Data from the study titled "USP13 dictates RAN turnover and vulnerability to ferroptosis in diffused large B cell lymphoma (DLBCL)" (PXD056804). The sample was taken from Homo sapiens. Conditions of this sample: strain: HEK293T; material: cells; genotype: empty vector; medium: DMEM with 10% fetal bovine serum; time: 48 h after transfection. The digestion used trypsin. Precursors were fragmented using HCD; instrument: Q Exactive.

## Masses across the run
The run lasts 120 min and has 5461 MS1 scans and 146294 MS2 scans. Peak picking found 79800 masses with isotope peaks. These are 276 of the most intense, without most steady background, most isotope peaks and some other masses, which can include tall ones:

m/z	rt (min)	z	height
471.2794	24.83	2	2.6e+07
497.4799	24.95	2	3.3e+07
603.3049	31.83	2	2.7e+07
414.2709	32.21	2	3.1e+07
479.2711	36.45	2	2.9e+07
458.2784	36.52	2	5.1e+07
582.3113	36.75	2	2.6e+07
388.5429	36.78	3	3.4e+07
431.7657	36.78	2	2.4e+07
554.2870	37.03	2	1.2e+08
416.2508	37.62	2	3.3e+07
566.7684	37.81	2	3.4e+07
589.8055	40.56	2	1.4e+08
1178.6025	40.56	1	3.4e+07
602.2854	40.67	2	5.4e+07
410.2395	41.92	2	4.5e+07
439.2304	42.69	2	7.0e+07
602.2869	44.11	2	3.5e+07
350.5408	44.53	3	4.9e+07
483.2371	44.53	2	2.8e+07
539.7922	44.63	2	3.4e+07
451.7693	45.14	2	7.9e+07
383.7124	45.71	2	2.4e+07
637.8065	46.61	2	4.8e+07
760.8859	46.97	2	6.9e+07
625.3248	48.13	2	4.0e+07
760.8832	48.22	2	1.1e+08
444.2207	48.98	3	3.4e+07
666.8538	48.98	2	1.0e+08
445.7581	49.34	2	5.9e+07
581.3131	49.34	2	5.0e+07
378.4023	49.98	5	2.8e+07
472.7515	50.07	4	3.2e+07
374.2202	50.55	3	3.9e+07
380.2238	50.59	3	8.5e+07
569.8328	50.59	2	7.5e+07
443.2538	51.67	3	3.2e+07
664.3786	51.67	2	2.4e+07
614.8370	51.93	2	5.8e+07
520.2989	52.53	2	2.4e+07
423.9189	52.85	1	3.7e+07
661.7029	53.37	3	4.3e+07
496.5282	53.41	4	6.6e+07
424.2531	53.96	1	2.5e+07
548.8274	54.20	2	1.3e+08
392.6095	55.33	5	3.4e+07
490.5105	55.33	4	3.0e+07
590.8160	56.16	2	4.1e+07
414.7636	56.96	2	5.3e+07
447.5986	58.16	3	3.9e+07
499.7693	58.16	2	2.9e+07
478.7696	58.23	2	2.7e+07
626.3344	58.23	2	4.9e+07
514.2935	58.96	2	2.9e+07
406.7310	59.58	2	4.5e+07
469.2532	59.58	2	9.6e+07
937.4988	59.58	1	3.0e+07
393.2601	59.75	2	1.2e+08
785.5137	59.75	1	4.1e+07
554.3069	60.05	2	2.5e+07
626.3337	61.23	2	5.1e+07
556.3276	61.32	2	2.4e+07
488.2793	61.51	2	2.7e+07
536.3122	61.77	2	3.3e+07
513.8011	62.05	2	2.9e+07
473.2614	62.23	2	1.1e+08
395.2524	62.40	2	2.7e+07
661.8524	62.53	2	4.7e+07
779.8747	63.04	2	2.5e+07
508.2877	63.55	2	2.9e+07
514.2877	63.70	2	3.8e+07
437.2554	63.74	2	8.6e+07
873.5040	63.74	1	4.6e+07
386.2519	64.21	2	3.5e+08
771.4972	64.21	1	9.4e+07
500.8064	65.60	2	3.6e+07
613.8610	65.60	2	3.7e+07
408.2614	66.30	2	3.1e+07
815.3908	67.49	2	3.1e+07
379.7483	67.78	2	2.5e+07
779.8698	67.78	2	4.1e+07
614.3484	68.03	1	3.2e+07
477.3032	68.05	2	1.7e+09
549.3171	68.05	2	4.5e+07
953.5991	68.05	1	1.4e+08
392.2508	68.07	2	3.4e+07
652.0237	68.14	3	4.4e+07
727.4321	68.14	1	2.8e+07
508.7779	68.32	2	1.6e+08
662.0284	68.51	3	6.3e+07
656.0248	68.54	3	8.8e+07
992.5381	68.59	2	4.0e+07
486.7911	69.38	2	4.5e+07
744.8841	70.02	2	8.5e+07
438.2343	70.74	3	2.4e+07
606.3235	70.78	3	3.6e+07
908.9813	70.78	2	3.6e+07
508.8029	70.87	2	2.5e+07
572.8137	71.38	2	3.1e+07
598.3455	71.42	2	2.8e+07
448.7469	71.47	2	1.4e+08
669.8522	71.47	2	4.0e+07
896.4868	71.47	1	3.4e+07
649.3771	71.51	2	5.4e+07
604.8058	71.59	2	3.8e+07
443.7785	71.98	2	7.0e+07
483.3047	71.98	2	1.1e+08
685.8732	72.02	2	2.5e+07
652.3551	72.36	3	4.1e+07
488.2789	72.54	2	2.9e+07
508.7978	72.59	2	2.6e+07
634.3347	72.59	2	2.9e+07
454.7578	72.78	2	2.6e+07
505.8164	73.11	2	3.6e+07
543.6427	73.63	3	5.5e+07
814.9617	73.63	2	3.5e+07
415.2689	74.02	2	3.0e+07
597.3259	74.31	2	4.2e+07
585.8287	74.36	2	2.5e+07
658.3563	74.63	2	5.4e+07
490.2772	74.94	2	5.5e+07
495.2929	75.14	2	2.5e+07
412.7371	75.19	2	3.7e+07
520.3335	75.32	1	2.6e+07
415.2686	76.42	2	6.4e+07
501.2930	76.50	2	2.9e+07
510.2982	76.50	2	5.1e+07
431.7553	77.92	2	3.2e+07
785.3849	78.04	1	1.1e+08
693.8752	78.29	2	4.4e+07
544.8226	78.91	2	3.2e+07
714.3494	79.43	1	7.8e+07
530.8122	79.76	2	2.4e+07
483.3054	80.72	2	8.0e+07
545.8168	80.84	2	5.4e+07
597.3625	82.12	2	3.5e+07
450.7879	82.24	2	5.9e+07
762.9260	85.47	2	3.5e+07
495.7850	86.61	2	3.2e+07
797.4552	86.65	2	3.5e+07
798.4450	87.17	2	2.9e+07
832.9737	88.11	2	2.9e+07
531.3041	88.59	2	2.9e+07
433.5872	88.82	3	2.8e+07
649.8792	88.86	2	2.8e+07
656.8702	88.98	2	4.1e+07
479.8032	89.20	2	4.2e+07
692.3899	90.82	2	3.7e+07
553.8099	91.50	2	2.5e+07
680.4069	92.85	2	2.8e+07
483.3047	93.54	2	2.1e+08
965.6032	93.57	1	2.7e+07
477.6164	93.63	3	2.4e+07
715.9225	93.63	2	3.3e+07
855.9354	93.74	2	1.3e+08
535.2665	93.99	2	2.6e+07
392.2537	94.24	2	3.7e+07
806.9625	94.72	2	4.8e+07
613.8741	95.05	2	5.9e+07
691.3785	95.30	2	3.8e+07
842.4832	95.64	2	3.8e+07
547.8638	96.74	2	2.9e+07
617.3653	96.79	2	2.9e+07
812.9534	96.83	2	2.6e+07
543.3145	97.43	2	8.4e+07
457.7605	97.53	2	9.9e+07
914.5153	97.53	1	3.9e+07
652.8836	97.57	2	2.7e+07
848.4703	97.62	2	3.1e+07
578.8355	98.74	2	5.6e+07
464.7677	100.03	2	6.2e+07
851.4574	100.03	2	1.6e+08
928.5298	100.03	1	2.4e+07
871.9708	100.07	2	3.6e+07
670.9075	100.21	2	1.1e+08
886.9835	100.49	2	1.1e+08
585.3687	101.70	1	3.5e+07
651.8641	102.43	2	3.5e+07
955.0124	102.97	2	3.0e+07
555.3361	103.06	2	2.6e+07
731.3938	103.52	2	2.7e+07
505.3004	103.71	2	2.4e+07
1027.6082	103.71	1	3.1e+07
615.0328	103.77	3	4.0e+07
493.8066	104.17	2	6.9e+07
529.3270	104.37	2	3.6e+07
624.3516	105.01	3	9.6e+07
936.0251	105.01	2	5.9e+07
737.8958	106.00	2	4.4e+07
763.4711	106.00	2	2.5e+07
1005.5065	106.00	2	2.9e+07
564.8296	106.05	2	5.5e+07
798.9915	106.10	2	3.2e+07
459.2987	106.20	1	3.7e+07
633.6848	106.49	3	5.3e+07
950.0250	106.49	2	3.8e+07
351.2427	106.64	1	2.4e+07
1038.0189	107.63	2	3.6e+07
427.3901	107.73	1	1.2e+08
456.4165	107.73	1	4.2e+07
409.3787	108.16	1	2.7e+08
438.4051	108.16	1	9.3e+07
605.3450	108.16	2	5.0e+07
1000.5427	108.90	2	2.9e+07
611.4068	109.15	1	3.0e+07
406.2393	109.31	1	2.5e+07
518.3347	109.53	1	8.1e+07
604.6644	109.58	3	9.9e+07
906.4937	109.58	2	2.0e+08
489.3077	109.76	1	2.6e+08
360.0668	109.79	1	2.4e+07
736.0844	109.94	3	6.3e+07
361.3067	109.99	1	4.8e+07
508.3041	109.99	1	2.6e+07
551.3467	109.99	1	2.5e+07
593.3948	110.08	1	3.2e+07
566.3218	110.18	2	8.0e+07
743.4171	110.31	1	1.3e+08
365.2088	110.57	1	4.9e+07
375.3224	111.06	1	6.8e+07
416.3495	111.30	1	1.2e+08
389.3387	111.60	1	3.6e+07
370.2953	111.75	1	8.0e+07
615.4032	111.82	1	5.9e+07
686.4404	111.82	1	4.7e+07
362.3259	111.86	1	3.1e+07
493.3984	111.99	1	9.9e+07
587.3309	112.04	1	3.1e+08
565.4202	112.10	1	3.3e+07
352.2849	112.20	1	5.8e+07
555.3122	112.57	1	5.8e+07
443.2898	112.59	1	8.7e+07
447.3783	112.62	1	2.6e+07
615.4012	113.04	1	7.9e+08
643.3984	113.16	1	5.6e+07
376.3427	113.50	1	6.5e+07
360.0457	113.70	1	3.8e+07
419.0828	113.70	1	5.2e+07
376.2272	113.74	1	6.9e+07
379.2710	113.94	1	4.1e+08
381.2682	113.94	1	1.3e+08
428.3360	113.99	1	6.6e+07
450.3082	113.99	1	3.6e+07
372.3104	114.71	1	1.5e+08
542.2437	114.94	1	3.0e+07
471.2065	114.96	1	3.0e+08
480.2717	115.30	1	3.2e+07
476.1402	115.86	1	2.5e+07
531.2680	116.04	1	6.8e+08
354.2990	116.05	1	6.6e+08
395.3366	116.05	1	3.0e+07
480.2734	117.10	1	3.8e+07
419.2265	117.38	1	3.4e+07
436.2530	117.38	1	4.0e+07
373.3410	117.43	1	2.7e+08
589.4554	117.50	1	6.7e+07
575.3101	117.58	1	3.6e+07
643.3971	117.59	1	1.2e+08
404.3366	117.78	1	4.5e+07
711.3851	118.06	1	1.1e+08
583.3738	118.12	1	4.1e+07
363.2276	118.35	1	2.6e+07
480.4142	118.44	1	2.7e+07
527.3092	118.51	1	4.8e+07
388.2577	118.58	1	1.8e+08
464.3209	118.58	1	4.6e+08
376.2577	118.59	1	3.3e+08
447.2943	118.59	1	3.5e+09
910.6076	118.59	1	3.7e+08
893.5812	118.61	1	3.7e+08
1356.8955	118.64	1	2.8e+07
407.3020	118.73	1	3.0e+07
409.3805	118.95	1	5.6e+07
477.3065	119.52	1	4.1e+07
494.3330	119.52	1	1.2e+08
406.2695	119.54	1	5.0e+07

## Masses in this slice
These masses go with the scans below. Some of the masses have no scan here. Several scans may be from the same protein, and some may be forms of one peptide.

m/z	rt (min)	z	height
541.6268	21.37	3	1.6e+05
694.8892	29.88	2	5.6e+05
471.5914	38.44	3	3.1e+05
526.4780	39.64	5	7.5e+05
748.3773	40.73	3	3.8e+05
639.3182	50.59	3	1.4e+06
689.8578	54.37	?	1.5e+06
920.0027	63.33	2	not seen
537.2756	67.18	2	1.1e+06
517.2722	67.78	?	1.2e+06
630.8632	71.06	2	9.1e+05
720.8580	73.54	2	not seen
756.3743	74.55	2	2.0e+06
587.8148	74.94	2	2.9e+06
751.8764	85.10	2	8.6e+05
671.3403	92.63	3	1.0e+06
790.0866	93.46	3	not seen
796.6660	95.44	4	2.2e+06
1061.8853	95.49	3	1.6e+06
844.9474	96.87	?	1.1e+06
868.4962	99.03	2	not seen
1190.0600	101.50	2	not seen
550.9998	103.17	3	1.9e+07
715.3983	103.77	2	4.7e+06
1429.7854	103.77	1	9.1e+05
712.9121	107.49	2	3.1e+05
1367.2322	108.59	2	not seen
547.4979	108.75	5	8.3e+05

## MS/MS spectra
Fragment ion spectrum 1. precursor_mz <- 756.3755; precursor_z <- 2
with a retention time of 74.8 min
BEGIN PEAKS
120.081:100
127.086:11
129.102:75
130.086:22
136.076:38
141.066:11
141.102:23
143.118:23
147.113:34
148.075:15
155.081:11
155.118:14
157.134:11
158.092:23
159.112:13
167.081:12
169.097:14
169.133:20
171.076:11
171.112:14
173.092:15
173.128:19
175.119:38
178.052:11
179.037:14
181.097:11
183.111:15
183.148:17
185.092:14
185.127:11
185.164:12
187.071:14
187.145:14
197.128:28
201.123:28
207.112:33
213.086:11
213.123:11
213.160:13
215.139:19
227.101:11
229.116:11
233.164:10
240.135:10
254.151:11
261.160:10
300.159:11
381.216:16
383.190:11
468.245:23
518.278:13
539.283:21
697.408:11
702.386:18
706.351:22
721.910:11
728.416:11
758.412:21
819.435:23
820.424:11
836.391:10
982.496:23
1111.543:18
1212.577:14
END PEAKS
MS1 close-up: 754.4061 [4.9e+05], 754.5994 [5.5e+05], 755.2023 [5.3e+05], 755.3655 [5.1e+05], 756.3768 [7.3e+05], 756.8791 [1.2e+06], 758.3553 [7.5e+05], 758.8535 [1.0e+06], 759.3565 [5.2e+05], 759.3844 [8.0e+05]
Potential peptides:
- ADLTEYLSTHYKA	99%
Peaks accounted for: {"136.08": "immonium Y", "187.07": "b(2)", "201.12": "y(2)-NH3", "300.16": "b(3)", "381.22": "y(3)", "383.19": "b(4)-H2O", "518.28": "y(4)", "706.35": "y(6)", "819.44": "y(7)", "820.42": "y(7) iso1", "982.50": "y(8)", "1111.54": "y(9)", "1212.58": "y(10)"}

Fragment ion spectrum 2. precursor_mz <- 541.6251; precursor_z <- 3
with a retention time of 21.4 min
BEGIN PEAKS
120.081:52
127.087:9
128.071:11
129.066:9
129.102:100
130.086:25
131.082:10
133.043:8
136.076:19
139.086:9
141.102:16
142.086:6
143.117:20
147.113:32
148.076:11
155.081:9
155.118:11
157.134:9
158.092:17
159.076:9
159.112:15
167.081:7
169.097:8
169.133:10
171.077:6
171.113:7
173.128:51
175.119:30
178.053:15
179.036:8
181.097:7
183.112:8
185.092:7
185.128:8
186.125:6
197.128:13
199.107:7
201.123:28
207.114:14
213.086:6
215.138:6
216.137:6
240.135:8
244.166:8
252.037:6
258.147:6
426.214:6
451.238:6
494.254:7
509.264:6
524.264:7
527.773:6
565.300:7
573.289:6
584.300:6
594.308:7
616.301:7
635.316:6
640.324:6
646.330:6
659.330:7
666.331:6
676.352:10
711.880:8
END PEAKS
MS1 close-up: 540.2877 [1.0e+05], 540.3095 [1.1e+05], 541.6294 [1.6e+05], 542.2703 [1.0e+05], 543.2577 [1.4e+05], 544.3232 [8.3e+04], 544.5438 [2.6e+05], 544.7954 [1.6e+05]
Potential peptides:
- [+42.0106]-SVVPPNRSQTGWPR	25%
- KSQEGKPKEHTEPK	10%
Peaks accounted for, taking the likeliest candidate: {"158.09": "y(1)-NH3", "175.12": "y(1)", "201.12": "a(2)", "258.15": "y(4)++", "494.25": "y(8)++", "616.30": "y(5)", "676.35": "b(12)++"}

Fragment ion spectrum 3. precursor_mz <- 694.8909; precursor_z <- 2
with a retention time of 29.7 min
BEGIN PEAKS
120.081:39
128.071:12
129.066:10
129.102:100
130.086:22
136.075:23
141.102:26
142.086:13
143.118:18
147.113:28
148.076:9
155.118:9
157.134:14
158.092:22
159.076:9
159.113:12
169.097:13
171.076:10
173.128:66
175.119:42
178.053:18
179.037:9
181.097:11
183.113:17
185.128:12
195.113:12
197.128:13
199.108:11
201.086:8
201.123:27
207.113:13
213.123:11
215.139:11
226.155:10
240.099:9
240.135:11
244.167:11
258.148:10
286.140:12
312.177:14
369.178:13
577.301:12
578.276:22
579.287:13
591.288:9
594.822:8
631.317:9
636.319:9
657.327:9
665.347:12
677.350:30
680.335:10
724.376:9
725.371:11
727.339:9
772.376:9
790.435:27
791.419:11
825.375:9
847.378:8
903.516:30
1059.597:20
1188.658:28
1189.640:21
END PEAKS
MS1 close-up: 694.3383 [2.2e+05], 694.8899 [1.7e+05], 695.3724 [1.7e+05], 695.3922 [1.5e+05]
Potential peptides:
- TVEGVLIVHEHR	99%
Peaks accounted for: {"158.09": "y(1)-NH3", "173.13": "a(2)", "175.12": "y(1)", "183.11": "b(2)-H2O", "201.12": "b(2)", "286.14": "internal VEG", "312.18": "y(2)", "369.18": "b(4)-H2O", "578.28": "y(4)", "579.29": "y(4) iso1", "594.82": "y(10)++", "677.35": "y(5)", "790.44": "y(6)", "903.52": "y(7)", "1059.60": "y(9)", "1188.66": "y(10)"}

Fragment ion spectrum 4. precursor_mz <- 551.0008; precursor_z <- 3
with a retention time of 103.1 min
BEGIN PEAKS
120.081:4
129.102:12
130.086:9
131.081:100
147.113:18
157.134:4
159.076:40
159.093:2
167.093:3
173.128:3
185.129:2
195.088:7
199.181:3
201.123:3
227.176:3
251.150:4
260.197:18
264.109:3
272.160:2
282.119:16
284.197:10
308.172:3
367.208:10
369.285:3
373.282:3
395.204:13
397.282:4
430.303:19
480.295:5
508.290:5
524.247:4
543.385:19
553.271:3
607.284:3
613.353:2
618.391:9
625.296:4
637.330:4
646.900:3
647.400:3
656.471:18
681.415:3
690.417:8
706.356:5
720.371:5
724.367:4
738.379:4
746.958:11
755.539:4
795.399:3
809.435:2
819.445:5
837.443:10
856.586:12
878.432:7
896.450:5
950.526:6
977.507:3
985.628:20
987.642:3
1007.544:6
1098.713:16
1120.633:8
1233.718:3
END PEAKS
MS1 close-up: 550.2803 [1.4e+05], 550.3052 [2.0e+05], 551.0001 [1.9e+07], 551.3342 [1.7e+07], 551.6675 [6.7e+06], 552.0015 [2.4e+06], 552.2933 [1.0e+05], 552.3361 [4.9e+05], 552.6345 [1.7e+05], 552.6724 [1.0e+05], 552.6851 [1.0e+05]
Potential peptides:
- SALSGHLETVILGLLK	99%
Peaks accounted for: {"129.10": "y(1)-H2O", "130.09": "y(1)-NH3", "131.08": "a(2)", "147.11": "y(1)", "157.13": "internal AL-CO", "159.08": "b(2)", "167.09": "internal GH-CO", "173.13": "internal LS-CO", "185.13": "internal AL", "195.09": "internal GH", "199.18": "internal IL-CO", "201.12": "internal LS", "227.18": "internal IL", "251.15": "internal HL", "260.20": "y(2)", "264.11": "internal SGH-H2O", "272.16": "b(3)", "282.12": "internal SGH", "284.20": "internal ILG", "308.17": "internal GHL", "373.28": "y(3)", "395.20": "internal LSGH", "397.28": "internal ILGL", "430.30": "y(4)", "543.39": "y(5)", "553.27": "b(6)", "618.39": "y(11)++", "646.90": "y(12)++", "647.40": "y(12)++ iso1", "656.47": "y(6)", "681.42": "y(13)-H2O++", "690.42": "y(13)++", "746.96": "y(14)++", "755.54": "y(7)", "795.40": "b(8)", "856.59": "y(8)", "878.43": "b(9)-H2O", "896.45": "b(9)", "977.51": "b(10)-H2O", "985.63": "y(9)", "1098.71": "y(10)"}

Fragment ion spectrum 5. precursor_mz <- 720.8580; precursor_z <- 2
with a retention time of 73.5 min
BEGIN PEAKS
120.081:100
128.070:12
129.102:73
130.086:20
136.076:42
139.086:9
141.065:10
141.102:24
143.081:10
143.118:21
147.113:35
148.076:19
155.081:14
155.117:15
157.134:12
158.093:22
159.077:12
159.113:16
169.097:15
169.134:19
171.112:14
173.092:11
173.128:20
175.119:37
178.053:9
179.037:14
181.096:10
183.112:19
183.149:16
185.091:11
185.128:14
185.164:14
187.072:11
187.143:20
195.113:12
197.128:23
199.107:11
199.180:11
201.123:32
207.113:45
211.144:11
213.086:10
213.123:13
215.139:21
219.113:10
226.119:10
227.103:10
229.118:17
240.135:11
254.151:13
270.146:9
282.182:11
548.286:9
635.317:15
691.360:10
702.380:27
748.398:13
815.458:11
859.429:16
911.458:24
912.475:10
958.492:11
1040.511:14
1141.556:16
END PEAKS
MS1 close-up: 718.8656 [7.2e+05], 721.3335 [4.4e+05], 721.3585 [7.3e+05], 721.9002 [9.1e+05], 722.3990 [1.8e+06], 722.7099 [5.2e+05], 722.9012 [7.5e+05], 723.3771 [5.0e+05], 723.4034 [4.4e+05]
Relative to scan 1, this peptide measures about 71.04 Da lighter. Shared peaks include scan 1's b(2). Moved by the same mass: that scan's y(6) to 635.32 (y(5) here), y(7) to 748.40 (y(6) here), y(8) to 911.46 (y(7) here), y(9) to 1040.51 (y(8) here), y(10) to 1141.56 (y(9) here).
Potential peptides:
- ADLTEYLSTHYK	99%
Peaks accounted for: {"129.10": "y(1)-H2O", "130.09": "y(1)-NH3", "136.08": "immonium Y", "147.11": "y(1)", "159.08": "a(2)", "187.07": "b(2)", "548.29": "y(4)", "635.32": "y(5)", "748.40": "y(6)", "911.46": "y(7)", "912.48": "y(7) iso1", "1040.51": "y(8)", "1141.56": "y(9)"}

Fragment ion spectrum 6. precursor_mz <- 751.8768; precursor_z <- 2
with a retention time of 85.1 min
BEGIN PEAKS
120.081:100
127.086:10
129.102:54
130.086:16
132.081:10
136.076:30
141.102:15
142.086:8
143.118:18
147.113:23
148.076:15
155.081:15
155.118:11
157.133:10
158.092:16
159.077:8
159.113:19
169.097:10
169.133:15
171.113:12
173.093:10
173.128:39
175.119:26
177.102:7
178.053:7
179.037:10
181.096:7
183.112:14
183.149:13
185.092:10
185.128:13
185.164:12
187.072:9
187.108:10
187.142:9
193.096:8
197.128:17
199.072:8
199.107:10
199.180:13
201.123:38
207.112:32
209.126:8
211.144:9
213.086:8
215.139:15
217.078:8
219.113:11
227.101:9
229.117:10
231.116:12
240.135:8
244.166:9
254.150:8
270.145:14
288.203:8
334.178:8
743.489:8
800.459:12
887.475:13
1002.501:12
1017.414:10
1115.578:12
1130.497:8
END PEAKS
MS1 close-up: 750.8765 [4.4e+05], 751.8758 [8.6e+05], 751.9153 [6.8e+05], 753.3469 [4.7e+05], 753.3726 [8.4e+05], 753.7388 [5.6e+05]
Potential peptides:
- KEEGRAGAGLGDGER via the M+1 peak	60%
- PSFQQDPSRRER	20%
Peaks accounted for, taking the likeliest candidate: {"158.09": "y(1)-NH3", "175.12": "y(1)", "240.14": "b(2)-H2O", "1115.58": "y(12)"}

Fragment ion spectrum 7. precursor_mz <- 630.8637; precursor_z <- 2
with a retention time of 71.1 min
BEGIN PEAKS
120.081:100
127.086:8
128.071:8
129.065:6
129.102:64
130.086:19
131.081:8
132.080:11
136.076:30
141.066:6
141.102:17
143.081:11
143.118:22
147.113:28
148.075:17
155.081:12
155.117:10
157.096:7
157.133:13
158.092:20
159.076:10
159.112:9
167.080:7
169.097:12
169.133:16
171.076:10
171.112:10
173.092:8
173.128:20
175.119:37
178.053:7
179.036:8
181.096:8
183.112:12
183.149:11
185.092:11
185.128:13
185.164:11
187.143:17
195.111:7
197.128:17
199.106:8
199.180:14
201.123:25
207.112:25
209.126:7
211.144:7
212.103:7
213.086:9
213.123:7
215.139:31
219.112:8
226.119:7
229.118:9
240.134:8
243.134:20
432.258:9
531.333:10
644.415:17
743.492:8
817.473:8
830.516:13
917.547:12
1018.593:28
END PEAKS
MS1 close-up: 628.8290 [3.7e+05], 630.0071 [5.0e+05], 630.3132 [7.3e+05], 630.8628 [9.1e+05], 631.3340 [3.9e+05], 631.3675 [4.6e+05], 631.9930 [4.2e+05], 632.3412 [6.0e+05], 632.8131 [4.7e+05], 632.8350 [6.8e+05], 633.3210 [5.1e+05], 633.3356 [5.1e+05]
Potential peptides:
- LQ[+0.9840]TSSVLVSGLR	98%
Peaks accounted for: {"158.09": "y(1)-NH3", "175.12": "y(1)", "215.14": "a(2)", "243.13": "b(2)", "432.26": "y(4)", "531.33": "y(5)", "644.42": "y(6)", "743.49": "y(7)", "830.52": "y(8)", "917.55": "y(9)", "1018.59": "y(10)"}

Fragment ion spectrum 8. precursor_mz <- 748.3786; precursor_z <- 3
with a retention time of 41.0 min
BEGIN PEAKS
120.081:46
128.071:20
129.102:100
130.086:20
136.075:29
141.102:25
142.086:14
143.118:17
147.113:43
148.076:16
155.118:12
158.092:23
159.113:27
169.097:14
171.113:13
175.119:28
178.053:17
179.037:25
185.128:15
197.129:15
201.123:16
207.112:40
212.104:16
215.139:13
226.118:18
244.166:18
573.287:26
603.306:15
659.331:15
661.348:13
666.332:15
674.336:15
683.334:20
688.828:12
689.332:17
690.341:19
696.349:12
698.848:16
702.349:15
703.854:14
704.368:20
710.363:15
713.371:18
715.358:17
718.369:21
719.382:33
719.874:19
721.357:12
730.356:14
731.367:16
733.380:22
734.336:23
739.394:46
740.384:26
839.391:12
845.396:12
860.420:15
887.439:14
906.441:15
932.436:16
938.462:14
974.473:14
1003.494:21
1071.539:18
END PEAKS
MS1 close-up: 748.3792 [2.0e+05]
Potential peptides:
- SWPSFLEHRVPAMTEEVAR via the M+1 peak	80%
Peaks accounted for: {"120.08": "immonium F", "158.09": "y(1)-NH3", "175.12": "y(1)", "603.31": "y(5)", "689.33": "y(12)-H2O++", "704.37": "y(6)", "718.37": "b(6)", "719.38": "b(6) iso1", "906.44": "y(8)", "1003.49": "y(9)"}

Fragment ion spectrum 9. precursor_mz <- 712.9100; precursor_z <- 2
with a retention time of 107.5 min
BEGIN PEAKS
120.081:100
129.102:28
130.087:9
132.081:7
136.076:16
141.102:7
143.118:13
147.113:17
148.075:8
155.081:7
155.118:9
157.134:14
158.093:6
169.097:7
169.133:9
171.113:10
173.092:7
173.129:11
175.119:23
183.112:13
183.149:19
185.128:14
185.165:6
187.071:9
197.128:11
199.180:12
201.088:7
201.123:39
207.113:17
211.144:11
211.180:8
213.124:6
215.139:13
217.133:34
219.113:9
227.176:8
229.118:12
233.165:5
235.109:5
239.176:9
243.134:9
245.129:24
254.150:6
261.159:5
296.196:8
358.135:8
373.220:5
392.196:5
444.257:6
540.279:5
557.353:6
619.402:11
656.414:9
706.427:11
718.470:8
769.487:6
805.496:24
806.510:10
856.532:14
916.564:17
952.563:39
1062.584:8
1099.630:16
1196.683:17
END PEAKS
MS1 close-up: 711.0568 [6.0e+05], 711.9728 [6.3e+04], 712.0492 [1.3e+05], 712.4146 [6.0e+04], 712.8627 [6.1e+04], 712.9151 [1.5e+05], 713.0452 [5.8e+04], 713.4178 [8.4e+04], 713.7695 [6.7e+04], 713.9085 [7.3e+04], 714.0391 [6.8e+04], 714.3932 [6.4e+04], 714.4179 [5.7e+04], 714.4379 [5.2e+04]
Potential peptides:
- EVPFFSVLLFAR	90%
Peaks accounted for: {"120.08": "immonium F", "158.09": "y(1)-NH3", "175.12": "y(1)", "201.12": "a(2)", "229.12": "b(2)", "392.20": "internal PFF", "718.47": "y(6)", "805.50": "y(7)", "806.51": "y(7) iso1", "952.56": "y(8)", "1099.63": "y(9)", "1196.68": "y(10)"}

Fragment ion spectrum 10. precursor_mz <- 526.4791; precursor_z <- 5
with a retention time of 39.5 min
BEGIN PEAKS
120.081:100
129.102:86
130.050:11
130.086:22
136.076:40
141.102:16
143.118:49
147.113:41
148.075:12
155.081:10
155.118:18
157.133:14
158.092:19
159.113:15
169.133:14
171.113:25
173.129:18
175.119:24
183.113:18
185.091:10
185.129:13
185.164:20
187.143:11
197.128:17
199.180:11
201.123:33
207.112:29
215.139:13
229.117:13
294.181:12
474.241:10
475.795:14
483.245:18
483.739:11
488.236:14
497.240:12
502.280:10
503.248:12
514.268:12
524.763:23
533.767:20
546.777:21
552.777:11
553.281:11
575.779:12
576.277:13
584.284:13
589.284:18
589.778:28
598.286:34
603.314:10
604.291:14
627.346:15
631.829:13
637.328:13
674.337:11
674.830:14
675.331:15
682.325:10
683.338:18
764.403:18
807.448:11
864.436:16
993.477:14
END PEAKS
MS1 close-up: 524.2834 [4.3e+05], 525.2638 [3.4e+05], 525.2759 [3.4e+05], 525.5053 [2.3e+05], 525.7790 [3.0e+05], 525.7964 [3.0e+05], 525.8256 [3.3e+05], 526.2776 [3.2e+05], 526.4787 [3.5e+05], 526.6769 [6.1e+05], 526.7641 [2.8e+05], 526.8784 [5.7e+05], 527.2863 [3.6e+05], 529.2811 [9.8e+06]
Potential peptides:
- AVGTPGGGGGGAVPGISAM[+15.9949]SRGDLSQRAK via the M+1 peak	50%
- TVSPELILDHEVPSLPAFPGQEPR	10%
Peaks accounted for, taking the likeliest candidate: {"129.10": "y(1)-H2O", "130.09": "y(1)-NH3", "143.12": "a(2)", "147.11": "y(1)", "171.11": "b(2)", "201.12": "y(2)-NH3", "483.25": "b(6)"}

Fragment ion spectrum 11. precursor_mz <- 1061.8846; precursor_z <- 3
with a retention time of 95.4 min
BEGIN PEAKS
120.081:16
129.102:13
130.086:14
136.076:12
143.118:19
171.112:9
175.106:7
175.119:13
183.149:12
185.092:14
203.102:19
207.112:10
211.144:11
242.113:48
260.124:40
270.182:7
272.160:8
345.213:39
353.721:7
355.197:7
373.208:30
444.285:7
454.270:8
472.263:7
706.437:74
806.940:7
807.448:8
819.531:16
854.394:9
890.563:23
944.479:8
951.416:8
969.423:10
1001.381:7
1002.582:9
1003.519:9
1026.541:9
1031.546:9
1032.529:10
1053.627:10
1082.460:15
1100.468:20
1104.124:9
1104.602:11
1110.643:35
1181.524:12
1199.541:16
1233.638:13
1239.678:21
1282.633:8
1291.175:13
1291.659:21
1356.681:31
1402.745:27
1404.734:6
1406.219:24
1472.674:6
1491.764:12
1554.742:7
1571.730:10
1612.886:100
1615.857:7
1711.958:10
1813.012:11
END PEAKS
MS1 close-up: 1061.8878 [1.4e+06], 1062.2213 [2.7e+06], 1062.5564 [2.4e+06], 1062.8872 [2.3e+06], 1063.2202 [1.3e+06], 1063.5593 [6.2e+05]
Potential peptides:
- TTGIVMDSGDGVTHTVPIYEGYALPHAILR	99%
Peaks accounted for: {"136.08": "immonium Y", "143.12": "internal GI-CO", "171.11": "internal GI", "175.11": "a(2)", "175.12": "y(1)", "183.15": "internal PI-CO", "185.09": "b(2)-H2O", "203.10": "b(2)", "211.14": "internal PI", "242.11": "b(3)-H2O", "260.12": "b(3)", "270.18": "internal GIV", "272.16": "internal TGI", "345.21": "y(6)-NH3++", "353.72": "y(6)++", "355.20": "b(4)-H2O", "373.21": "b(4)", "454.27": "b(5)-H2O", "706.44": "y(6)", "806.94": "y(14)++", "807.45": "y(14)++ iso1", "819.53": "y(7)", "890.56": "y(8)", "1053.63": "y(9)", "1104.12": "y(20)++", "1110.64": "y(10)", "1233.64": "y(23)++", "1239.68": "y(11)", "1282.63": "y(24)-NH3++", "1291.18": "y(24)++", "1291.66": "y(24)++ iso1", "1356.68": "b(26)++", "1402.75": "y(12)", "1406.22": "y(26)++", "1472.67": "b(15)", "1571.73": "b(16)", "1612.89": "y(14)", "1711.96": "y(15)", "1813.01": "y(16)"}

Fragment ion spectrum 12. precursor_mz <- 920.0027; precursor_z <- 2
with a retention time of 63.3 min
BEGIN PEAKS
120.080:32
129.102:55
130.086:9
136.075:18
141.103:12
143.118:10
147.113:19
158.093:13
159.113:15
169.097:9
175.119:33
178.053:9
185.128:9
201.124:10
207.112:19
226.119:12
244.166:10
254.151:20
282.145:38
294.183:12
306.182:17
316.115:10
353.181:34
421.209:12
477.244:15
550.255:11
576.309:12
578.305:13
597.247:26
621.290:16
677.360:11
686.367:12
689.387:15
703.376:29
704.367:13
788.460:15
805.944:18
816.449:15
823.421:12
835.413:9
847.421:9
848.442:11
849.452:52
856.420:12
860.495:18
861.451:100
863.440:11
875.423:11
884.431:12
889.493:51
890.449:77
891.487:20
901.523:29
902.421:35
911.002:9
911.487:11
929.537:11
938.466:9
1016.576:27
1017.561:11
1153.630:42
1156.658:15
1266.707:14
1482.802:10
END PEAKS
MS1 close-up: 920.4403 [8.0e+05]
Potential peptides:
- LDKSQ[+0.9840]IHDIVLVGGSTR	95%
Peaks accounted for: {"158.09": "y(1)-NH3", "175.12": "y(1)", "201.12": "a(2)", "477.24": "y(5)", "576.31": "y(6)", "686.37": "b(6)", "689.39": "y(7)", "788.46": "y(8)", "805.94": "y(15)++", "823.42": "b(7)", "863.44": "y(16)++", "901.52": "y(9)", "911.00": "precursor-H2O++", "911.49": "precursor-NH3++", "938.47": "b(8)", "1016.58": "y(10)", "1153.63": "y(11)", "1266.71": "y(12)", "1482.80": "y(14)"}

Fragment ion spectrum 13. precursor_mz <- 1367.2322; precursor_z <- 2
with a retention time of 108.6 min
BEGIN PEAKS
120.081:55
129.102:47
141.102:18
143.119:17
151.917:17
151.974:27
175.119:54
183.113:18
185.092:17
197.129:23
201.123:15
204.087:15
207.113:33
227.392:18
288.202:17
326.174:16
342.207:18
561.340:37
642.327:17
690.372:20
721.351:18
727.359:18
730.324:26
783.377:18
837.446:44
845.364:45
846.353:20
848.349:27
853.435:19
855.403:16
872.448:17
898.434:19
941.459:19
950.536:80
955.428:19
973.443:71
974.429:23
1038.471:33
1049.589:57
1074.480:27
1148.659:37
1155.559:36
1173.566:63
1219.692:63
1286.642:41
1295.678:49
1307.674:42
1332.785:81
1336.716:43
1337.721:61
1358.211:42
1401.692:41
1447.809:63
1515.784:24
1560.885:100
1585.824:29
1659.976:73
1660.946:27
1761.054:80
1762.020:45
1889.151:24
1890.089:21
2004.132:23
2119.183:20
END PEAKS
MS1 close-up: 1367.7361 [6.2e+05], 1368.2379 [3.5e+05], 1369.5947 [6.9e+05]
Potential peptides:
- IKEDEDDKTVLDLAVVLFETATLR	95%
Peaks accounted for: {"120.08": "immonium F", "175.12": "y(1)", "183.11": "internal TV-H2O", "201.12": "internal TV", "288.20": "y(2)", "342.21": "internal LDL", "561.34": "y(5)", "690.37": "y(6)", "730.32": "b(6)", "837.45": "y(7)", "845.36": "b(7)", "846.35": "b(7) iso1", "950.54": "y(8)", "955.43": "b(8)-H2O", "973.44": "b(8)", "1049.59": "y(9)", "1074.48": "b(9)", "1148.66": "y(10)", "1155.56": "b(10)-H2O", "1173.57": "b(10)", "1219.69": "y(11)", "1286.64": "b(11)", "1332.79": "y(12)", "1358.21": "precursor-H2O++", "1401.69": "b(12)", "1447.81": "y(13)", "1560.89": "y(14)", "1585.82": "b(14)", "1659.98": "y(15)", "1761.05": "y(16)", "1889.15": "y(17)", "2004.13": "y(18)", "2119.18": "y(19)"}

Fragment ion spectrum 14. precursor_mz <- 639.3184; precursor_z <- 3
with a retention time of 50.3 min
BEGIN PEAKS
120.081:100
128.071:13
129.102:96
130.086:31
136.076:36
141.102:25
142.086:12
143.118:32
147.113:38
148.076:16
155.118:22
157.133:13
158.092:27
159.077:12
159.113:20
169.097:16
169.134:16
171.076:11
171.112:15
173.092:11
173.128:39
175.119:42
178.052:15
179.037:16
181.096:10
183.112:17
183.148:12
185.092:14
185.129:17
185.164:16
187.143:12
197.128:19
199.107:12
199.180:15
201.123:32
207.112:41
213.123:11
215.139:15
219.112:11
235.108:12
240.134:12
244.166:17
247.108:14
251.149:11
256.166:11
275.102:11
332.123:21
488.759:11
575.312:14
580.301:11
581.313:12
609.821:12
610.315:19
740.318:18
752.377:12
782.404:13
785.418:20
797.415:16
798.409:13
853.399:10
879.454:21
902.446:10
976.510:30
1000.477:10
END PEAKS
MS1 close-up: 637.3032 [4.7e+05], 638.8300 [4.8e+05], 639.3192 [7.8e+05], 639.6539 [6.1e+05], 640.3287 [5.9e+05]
Potential peptides:
- LSLEGDHSTPPSAYGSVKA	90%
Peaks accounted for: {"136.08": "immonium Y", "159.11": "y(3)++", "173.13": "a(2)", "183.11": "b(2)-H2O", "201.12": "b(2)", "488.76": "y(10)++", "782.40": "y(8)", "879.45": "y(9)", "976.51": "y(10)"}

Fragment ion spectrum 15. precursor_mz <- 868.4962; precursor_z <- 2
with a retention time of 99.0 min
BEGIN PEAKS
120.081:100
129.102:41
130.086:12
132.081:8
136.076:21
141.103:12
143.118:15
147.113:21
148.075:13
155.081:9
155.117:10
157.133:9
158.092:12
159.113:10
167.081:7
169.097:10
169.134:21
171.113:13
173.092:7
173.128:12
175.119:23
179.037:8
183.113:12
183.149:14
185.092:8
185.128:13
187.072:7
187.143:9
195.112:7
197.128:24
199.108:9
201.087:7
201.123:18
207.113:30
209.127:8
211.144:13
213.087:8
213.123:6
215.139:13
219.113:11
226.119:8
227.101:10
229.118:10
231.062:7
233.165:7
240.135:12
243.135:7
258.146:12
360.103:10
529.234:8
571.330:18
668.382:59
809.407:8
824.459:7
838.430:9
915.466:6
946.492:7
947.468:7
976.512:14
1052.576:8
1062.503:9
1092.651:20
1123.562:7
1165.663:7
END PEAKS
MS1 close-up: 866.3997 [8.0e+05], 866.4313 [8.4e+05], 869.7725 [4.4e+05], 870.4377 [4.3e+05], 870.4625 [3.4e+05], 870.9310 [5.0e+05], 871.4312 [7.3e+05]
Potential peptides:
- LGSIAEIDLGVPPPVMK	99%
Peaks accounted for: {"129.10": "y(1)-H2O", "130.09": "y(1)-NH3", "143.12": "a(2)", "147.11": "y(1)", "171.11": "b(2)", "240.14": "b(3)-H2O", "258.15": "b(3)", "668.38": "y(6)", "824.46": "y(8)", "1052.58": "y(10)", "1165.66": "b(12)"}

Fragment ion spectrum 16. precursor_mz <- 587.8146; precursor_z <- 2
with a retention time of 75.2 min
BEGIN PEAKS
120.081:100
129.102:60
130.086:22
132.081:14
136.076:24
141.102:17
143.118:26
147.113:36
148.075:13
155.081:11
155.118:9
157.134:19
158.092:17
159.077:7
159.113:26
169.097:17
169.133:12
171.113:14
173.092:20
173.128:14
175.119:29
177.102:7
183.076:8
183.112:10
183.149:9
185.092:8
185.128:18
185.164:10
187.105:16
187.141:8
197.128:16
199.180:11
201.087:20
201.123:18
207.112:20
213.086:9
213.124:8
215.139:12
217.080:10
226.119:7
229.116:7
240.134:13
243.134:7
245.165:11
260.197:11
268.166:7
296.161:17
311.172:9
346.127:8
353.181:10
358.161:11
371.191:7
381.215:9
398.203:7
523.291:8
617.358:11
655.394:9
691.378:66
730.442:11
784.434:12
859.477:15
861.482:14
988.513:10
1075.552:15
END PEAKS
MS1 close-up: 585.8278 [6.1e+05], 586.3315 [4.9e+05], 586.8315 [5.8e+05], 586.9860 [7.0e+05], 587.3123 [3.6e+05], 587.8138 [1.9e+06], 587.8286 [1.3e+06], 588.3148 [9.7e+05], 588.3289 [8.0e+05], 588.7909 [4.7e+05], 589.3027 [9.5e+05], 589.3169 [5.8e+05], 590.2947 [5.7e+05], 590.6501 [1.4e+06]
Potential peptides:
- VSEEIEDIIK	99%
Peaks accounted for: {"129.10": "y(1)-H2O", "130.09": "y(1)-NH3", "147.11": "y(1)", "159.11": "a(2)", "169.10": "b(2)-H2O", "187.11": "b(2)", "260.20": "y(2)", "617.36": "y(5)", "730.44": "y(6)", "859.48": "y(7)", "988.51": "y(8)", "1075.55": "y(9)"}
Likely also present: EALGIPAAASFK (2+), giving b(2) 201.09, b(4) 371.19, y(3) 381.22, y(5) 523.29, y(7) 691.38, y(9) 861.48

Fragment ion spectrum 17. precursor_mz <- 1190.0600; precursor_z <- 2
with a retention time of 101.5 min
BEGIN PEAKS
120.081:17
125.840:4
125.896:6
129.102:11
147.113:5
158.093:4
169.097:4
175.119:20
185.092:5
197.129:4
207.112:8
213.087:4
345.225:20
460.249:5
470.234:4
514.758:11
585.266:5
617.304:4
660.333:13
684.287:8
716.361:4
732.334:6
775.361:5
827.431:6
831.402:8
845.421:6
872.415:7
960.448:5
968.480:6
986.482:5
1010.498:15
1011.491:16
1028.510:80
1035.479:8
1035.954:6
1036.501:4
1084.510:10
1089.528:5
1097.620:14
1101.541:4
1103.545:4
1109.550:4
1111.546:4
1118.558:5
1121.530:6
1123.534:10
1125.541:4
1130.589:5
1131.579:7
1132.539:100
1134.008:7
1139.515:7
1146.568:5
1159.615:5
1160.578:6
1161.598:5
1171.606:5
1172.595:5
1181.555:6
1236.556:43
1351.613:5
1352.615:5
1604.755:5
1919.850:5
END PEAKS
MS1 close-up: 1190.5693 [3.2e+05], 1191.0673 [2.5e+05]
Potential peptides:
- N[+0.9840]PPGFAFVEFEDPRDAEDAVR	99%
Peaks accounted for: {"120.08": "immonium F", "158.09": "y(1)-NH3", "175.12": "y(1)", "185.09": "a(2)", "213.09": "b(2)", "345.23": "y(3)", "460.25": "y(4)", "470.23": "internal PPGFA", "585.27": "b(6)", "617.30": "internal PPGFAF", "660.33": "y(6)", "684.29": "internal PRDAED", "732.33": "b(7)", "775.36": "y(7)", "831.40": "b(8)", "960.45": "b(9)", "1010.50": "y(9)-H2O", "1011.49": "y(9)-NH3", "1028.51": "y(9)", "1035.48": "y(18)++", "1123.53": "y(20)-H2O++", "1125.54": "y(10)-H2O", "1132.54": "y(20)++", "1236.56": "b(11)", "1604.76": "b(14)", "1919.85": "b(17)"}

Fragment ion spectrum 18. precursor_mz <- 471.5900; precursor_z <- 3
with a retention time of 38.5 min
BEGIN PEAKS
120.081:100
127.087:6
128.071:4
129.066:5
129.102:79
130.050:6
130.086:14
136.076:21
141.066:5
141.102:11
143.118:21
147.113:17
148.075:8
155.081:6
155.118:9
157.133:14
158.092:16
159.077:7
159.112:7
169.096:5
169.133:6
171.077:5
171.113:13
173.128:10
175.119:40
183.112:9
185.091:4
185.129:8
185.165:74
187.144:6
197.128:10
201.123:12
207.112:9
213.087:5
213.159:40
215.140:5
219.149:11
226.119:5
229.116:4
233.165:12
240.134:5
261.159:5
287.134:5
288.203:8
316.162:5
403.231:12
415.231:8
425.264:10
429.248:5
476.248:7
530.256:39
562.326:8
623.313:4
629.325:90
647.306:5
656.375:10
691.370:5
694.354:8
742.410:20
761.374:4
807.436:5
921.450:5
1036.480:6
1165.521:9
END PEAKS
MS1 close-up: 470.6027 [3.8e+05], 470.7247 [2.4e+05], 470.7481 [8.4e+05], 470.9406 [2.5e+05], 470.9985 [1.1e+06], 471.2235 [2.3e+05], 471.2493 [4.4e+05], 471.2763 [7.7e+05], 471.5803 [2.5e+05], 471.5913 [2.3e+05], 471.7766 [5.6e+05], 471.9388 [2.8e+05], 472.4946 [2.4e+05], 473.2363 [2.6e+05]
Potential peptides:
- KELGENLPIEDR	85%
Peaks accounted for: {"158.09": "y(1)-NH3", "175.12": "y(1)", "240.13": "b(2)-H2O", "562.33": "b(10)++", "629.33": "y(5)", "742.41": "y(6)"}

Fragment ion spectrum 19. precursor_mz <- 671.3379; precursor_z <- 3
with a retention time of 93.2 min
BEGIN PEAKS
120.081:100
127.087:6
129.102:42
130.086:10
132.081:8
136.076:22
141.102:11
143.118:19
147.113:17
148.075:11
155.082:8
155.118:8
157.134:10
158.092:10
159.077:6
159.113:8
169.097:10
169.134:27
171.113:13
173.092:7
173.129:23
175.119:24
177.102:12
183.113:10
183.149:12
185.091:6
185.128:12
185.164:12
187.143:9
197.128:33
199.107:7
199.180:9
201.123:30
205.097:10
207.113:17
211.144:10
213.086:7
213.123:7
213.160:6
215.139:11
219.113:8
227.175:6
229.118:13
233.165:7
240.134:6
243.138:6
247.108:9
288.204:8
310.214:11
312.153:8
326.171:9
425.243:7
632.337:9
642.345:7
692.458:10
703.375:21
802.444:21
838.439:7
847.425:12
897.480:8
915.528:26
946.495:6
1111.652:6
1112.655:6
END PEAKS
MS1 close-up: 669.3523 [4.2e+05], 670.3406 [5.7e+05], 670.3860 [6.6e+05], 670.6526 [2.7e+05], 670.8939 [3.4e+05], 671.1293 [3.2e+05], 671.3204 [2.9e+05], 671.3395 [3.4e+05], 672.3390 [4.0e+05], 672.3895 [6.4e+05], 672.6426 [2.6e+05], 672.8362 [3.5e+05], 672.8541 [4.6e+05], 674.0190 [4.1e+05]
Potential peptides:
- KPEKEASN[+0.9840]SSRETEPPPK	35%
- KPEKEASNSSRETEPPPK via the M+1 peak	25%
Peaks accounted for, taking the likeliest candidate: {"129.10": "y(1)-H2O", "130.09": "y(1)-NH3", "147.11": "y(1)", "169.10": "b(3)-H2O++", "171.11": "y(3)++", "326.17": "y(6)-NH3++"}

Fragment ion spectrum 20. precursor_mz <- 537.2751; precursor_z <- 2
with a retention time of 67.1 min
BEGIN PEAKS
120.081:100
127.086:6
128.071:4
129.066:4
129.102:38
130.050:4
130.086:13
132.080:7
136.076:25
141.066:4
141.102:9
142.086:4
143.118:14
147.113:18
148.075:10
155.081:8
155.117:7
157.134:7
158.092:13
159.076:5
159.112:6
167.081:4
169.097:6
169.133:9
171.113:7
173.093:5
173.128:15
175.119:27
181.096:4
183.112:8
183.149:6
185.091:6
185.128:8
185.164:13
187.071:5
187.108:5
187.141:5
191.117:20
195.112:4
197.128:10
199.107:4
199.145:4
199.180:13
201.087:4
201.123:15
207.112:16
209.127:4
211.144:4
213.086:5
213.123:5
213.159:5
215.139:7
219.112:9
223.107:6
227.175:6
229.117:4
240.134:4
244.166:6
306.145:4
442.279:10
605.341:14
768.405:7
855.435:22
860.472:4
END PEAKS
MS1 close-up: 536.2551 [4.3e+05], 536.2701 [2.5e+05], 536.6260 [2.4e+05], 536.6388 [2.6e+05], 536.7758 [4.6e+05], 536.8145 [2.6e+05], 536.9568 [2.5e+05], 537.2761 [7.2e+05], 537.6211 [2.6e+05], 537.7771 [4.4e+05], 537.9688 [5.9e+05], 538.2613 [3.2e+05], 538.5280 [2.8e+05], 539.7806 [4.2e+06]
Potential peptides:
- AFSYYGPLR	99%
Peaks accounted for: {"120.08": "immonium F", "136.08": "immonium Y", "158.09": "y(1)-NH3", "175.12": "y(1)", "191.12": "a(2)", "219.11": "b(2)", "306.15": "b(3)", "442.28": "y(4)", "605.34": "y(5)", "768.41": "y(6)", "855.44": "y(7)"}

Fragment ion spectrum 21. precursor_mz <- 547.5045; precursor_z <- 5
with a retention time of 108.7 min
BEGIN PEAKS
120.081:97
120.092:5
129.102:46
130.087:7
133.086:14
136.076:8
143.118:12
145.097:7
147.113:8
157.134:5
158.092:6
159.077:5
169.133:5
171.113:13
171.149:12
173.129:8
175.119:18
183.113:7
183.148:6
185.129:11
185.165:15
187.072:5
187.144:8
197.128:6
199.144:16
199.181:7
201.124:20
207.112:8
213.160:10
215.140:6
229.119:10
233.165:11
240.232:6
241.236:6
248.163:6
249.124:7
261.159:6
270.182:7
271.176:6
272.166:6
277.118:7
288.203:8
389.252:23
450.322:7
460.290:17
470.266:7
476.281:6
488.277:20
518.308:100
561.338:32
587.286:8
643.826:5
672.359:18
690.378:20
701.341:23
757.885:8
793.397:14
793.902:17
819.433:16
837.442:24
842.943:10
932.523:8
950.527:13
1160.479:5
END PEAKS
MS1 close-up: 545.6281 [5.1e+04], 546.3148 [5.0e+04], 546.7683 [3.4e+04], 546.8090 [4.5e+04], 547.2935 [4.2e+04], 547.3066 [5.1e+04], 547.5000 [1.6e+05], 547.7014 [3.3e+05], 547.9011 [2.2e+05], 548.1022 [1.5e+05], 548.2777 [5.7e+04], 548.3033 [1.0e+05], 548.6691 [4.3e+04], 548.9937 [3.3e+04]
The same neutral mass as scan 13, in a different charge state and at about the same time. The peaks in common include that scan's y(1), y(2), y(5), y(6), y(7) and y(8).
Potential peptides:
- IKEDEDDKTVLDLAVVLFETATLR	90%
Peaks accounted for: {"120.08": "immonium F", "143.12": "internal AV-CO", "157.13": "internal LA-CO", "158.09": "y(1)-NH3", "171.11": "internal AV", "171.15": "internal VV-CO", "173.13": "internal TV-CO", "175.12": "y(1)", "183.11": "internal TV-H2O", "185.13": "internal LA", "185.17": "internal VL-CO", "187.14": "internal TL-CO", "197.13": "internal TL-H2O", "199.14": "internal VV", "201.12": "internal TV", "213.16": "internal VL", "215.14": "internal TL", "229.12": "internal LD", "233.17": "internal LF-CO", "249.12": "internal FE-CO", "261.16": "internal LF", "270.18": "internal AVV", "271.18": "y(2)-NH3", "272.17": "y(5)-H2O++", "277.12": "internal FE", "288.20": "y(2)", "389.25": "y(3)", "460.29": "y(4)", "561.34": "y(5)", "587.29": "b(10)++", "643.83": "b(11)++", "672.36": "y(6)-H2O", "690.38": "y(6)", "701.34": "b(12)++", "757.89": "b(13)++", "793.40": "b(14)++", "793.90": "b(14)++ iso1", "819.43": "y(7)-H2O", "837.44": "y(7)", "842.94": "b(15)++", "932.52": "y(8)-H2O", "950.53": "y(8)"}

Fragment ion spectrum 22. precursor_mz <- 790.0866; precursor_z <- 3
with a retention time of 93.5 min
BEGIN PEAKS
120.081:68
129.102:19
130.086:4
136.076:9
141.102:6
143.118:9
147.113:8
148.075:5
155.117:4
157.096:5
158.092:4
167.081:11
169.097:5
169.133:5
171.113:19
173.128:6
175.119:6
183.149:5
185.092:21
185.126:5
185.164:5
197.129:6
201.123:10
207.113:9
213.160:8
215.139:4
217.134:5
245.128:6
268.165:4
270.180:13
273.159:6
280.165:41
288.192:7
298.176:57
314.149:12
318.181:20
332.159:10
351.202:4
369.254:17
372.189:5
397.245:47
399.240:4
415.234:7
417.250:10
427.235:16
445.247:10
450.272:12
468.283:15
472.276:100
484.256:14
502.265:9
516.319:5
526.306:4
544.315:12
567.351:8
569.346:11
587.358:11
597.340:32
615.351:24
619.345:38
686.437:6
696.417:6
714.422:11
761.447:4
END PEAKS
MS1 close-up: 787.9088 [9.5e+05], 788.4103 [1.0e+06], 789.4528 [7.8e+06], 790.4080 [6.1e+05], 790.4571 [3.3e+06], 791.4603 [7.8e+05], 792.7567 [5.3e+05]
Potential peptides:
- AVFPSIVGRPRHQGVM[+15.9949]VGMGQK via the M+1 peak	35%
- AVFPSIVGRPRHQ[+0.9840]GVM[+15.9949]VGMGQK	25%
- AVFPSIVGRPRHQGVMVGM[+15.9949]GQK via the M+1 peak	15%
- AVFPSIVGRPRHQGVM[+15.9949]VGMGQ[+0.9840]K	10%
Peaks accounted for, taking the likeliest candidate: {"120.08": "immonium F", "129.10": "y(1)-H2O", "130.09": "y(1)-NH3", "143.12": "a(2)", "147.11": "y(1)", "171.11": "b(2)", "270.18": "internal IVG", "280.17": "internal PSI-H2O", "298.18": "internal PSI", "314.15": "internal FPS-H2O", "318.18": "b(3)", "332.16": "internal FPS", "397.25": "internal PSIV", "415.23": "b(4)", "445.25": "internal FPSI", "484.26": "b(5)-H2O", "502.27": "b(5)", "587.36": "a(6)", "597.34": "b(6)-H2O", "615.35": "b(6)", "714.42": "b(7)"}

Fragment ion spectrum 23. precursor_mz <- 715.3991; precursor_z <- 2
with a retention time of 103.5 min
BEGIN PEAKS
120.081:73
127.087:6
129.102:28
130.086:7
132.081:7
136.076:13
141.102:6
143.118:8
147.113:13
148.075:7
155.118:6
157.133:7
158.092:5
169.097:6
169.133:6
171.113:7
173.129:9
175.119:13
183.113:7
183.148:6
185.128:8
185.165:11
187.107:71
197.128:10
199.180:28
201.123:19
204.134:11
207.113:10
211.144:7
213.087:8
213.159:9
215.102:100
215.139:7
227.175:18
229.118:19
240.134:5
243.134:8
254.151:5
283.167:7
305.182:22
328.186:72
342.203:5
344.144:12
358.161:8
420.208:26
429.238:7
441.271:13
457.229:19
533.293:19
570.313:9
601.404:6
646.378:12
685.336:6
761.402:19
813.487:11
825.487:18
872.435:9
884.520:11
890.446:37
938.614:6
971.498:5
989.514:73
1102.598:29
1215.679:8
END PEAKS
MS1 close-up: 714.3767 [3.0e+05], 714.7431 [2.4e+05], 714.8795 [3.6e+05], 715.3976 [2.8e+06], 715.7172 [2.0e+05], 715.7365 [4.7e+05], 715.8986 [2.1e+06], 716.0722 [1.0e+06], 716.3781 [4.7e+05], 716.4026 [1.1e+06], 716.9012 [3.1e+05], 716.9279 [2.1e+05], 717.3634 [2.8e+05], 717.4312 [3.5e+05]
Potential peptides:
- N[+0.9840]VLIVEDIIDTGK	98%
Peaks accounted for: {"129.10": "y(1)-H2O", "130.09": "y(1)-NH3", "147.11": "y(1)", "185.17": "internal VL-CO", "187.11": "a(2)", "199.18": "internal LI-CO", "201.12": "internal VE-CO", "204.13": "y(2)", "213.16": "internal VL", "215.10": "b(2)", "227.18": "internal LI", "229.12": "internal VE", "305.18": "y(3)", "328.19": "b(3)", "342.20": "internal IVE", "344.14": "internal VED", "358.16": "internal EDI", "420.21": "y(4)", "441.27": "b(4)", "457.23": "internal IVED", "533.29": "y(5)", "646.38": "y(6)", "761.40": "y(7)", "872.44": "y(8)-H2O", "890.45": "y(8)", "971.50": "y(9)-H2O", "989.51": "y(9)", "1102.60": "y(10)", "1215.68": "y(11)"}

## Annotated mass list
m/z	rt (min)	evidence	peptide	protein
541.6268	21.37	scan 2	[+42.0106]-SVVPPNRSQTGWPR (only a guess)	NUDT21, if the peptide is right
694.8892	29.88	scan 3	TVEGVLIVHEHR	NUDT21
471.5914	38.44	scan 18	KELGENLPIEDR	PPP2R1B
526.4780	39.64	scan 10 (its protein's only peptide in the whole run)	AVGTPGGGGGGAVPGISAM[+15.9949]SRGDLSQRAK via the M+1 peak (uncertain)	PRRC2A, if the peptide is right (rests on one peptide)
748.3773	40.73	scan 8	SWPSFLEHRVPAMTEEVAR via the M+1 peak (uncertain)	-
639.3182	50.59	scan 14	LSLEGDHSTPPSAYGSVKA	ANXA2 (or a close relative)
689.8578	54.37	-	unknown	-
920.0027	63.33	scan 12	LDKSQ[+0.9840]IHDIVLVGGSTR	HSPA8
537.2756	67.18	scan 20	AFSYYGPLR	SRSF7
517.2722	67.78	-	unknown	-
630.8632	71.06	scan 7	LQ[+0.9840]TSSVLVSGLR	UBA1
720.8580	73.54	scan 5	ADLTEYLSTHYK	UQCRC1
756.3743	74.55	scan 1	ADLTEYLSTHYKA	UQCRC1
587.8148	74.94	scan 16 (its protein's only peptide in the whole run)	VSEEIEDIIK	GGCT (rests on one peptide)
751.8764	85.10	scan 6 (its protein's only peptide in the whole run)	KEEGRAGAGLGDGER via the M+1 peak (uncertain)	SRRT, if the peptide is right (rests on one peptide)
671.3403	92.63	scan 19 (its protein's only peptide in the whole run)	KPEKEASN[+0.9840]SSRETEPPPK (only a guess)	LIG1, if the peptide is right (rests on one peptide)
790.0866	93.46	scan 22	AVFPSIVGRPRHQGVM[+15.9949]VGMGQK via the M+1 peak (modification uncertain)	ACTG1 (or a close relative)
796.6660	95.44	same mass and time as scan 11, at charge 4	TTGIVMDSGDGVTHTVPIYEGYALPHAILR	ACTG1 (or a close relative)
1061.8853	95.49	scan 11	TTGIVMDSGDGVTHTVPIYEGYALPHAILR	ACTG1 (or a close relative)
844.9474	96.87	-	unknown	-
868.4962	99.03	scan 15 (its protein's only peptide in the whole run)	LGSIAEIDLGVPPPVMK	SRRT (rests on one peptide)
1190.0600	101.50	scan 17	N[+0.9840]PPGFAFVEFEDPRDAEDAVR	SRSF7
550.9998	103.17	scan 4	SALSGHLETVILGLLK	ANXA2 (or a close relative)
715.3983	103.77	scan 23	N[+0.9840]VLIVEDIIDTGK	HPRT1
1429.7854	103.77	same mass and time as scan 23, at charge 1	N[+0.9840]VLIVEDIIDTGK	HPRT1
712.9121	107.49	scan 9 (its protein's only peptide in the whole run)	EVPFFSVLLFAR	OTULIN (rests on one peptide)
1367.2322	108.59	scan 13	IKEDEDDKTVLDLAVVLFETATLR	HSP90B1
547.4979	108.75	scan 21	IKEDEDDKTVLDLAVVLFETATLR	HSP90B1

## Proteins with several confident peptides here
- Scans 1 and 5: 2 peptides of Cytochrome b-c1 complex subunit 1, mitochondrial (UQCRC1, P31930). These scans cover residues 214-226 of its 480 residues.
- Scans 4 and 14: 2 peptides of Annexin A2 (ANXA2, P07355). These scans cover residues 11-29 and 89-104 of its 339 residues. Each could also come from a close relative.
- Scans 11 and 22: 2 peptides of Actin, cytoplasmic 2 (ACTG1, P63261). These scans cover residues 29-50 and 148-177 of its 375 residues. Each could also come from a close relative.
- Scans 17 and 20: 2 peptides of Serine/arginine-rich splicing factor 7 (SRSF7, Q16629). These scans cover residues 30-38 and 45-65 of its 238 residues.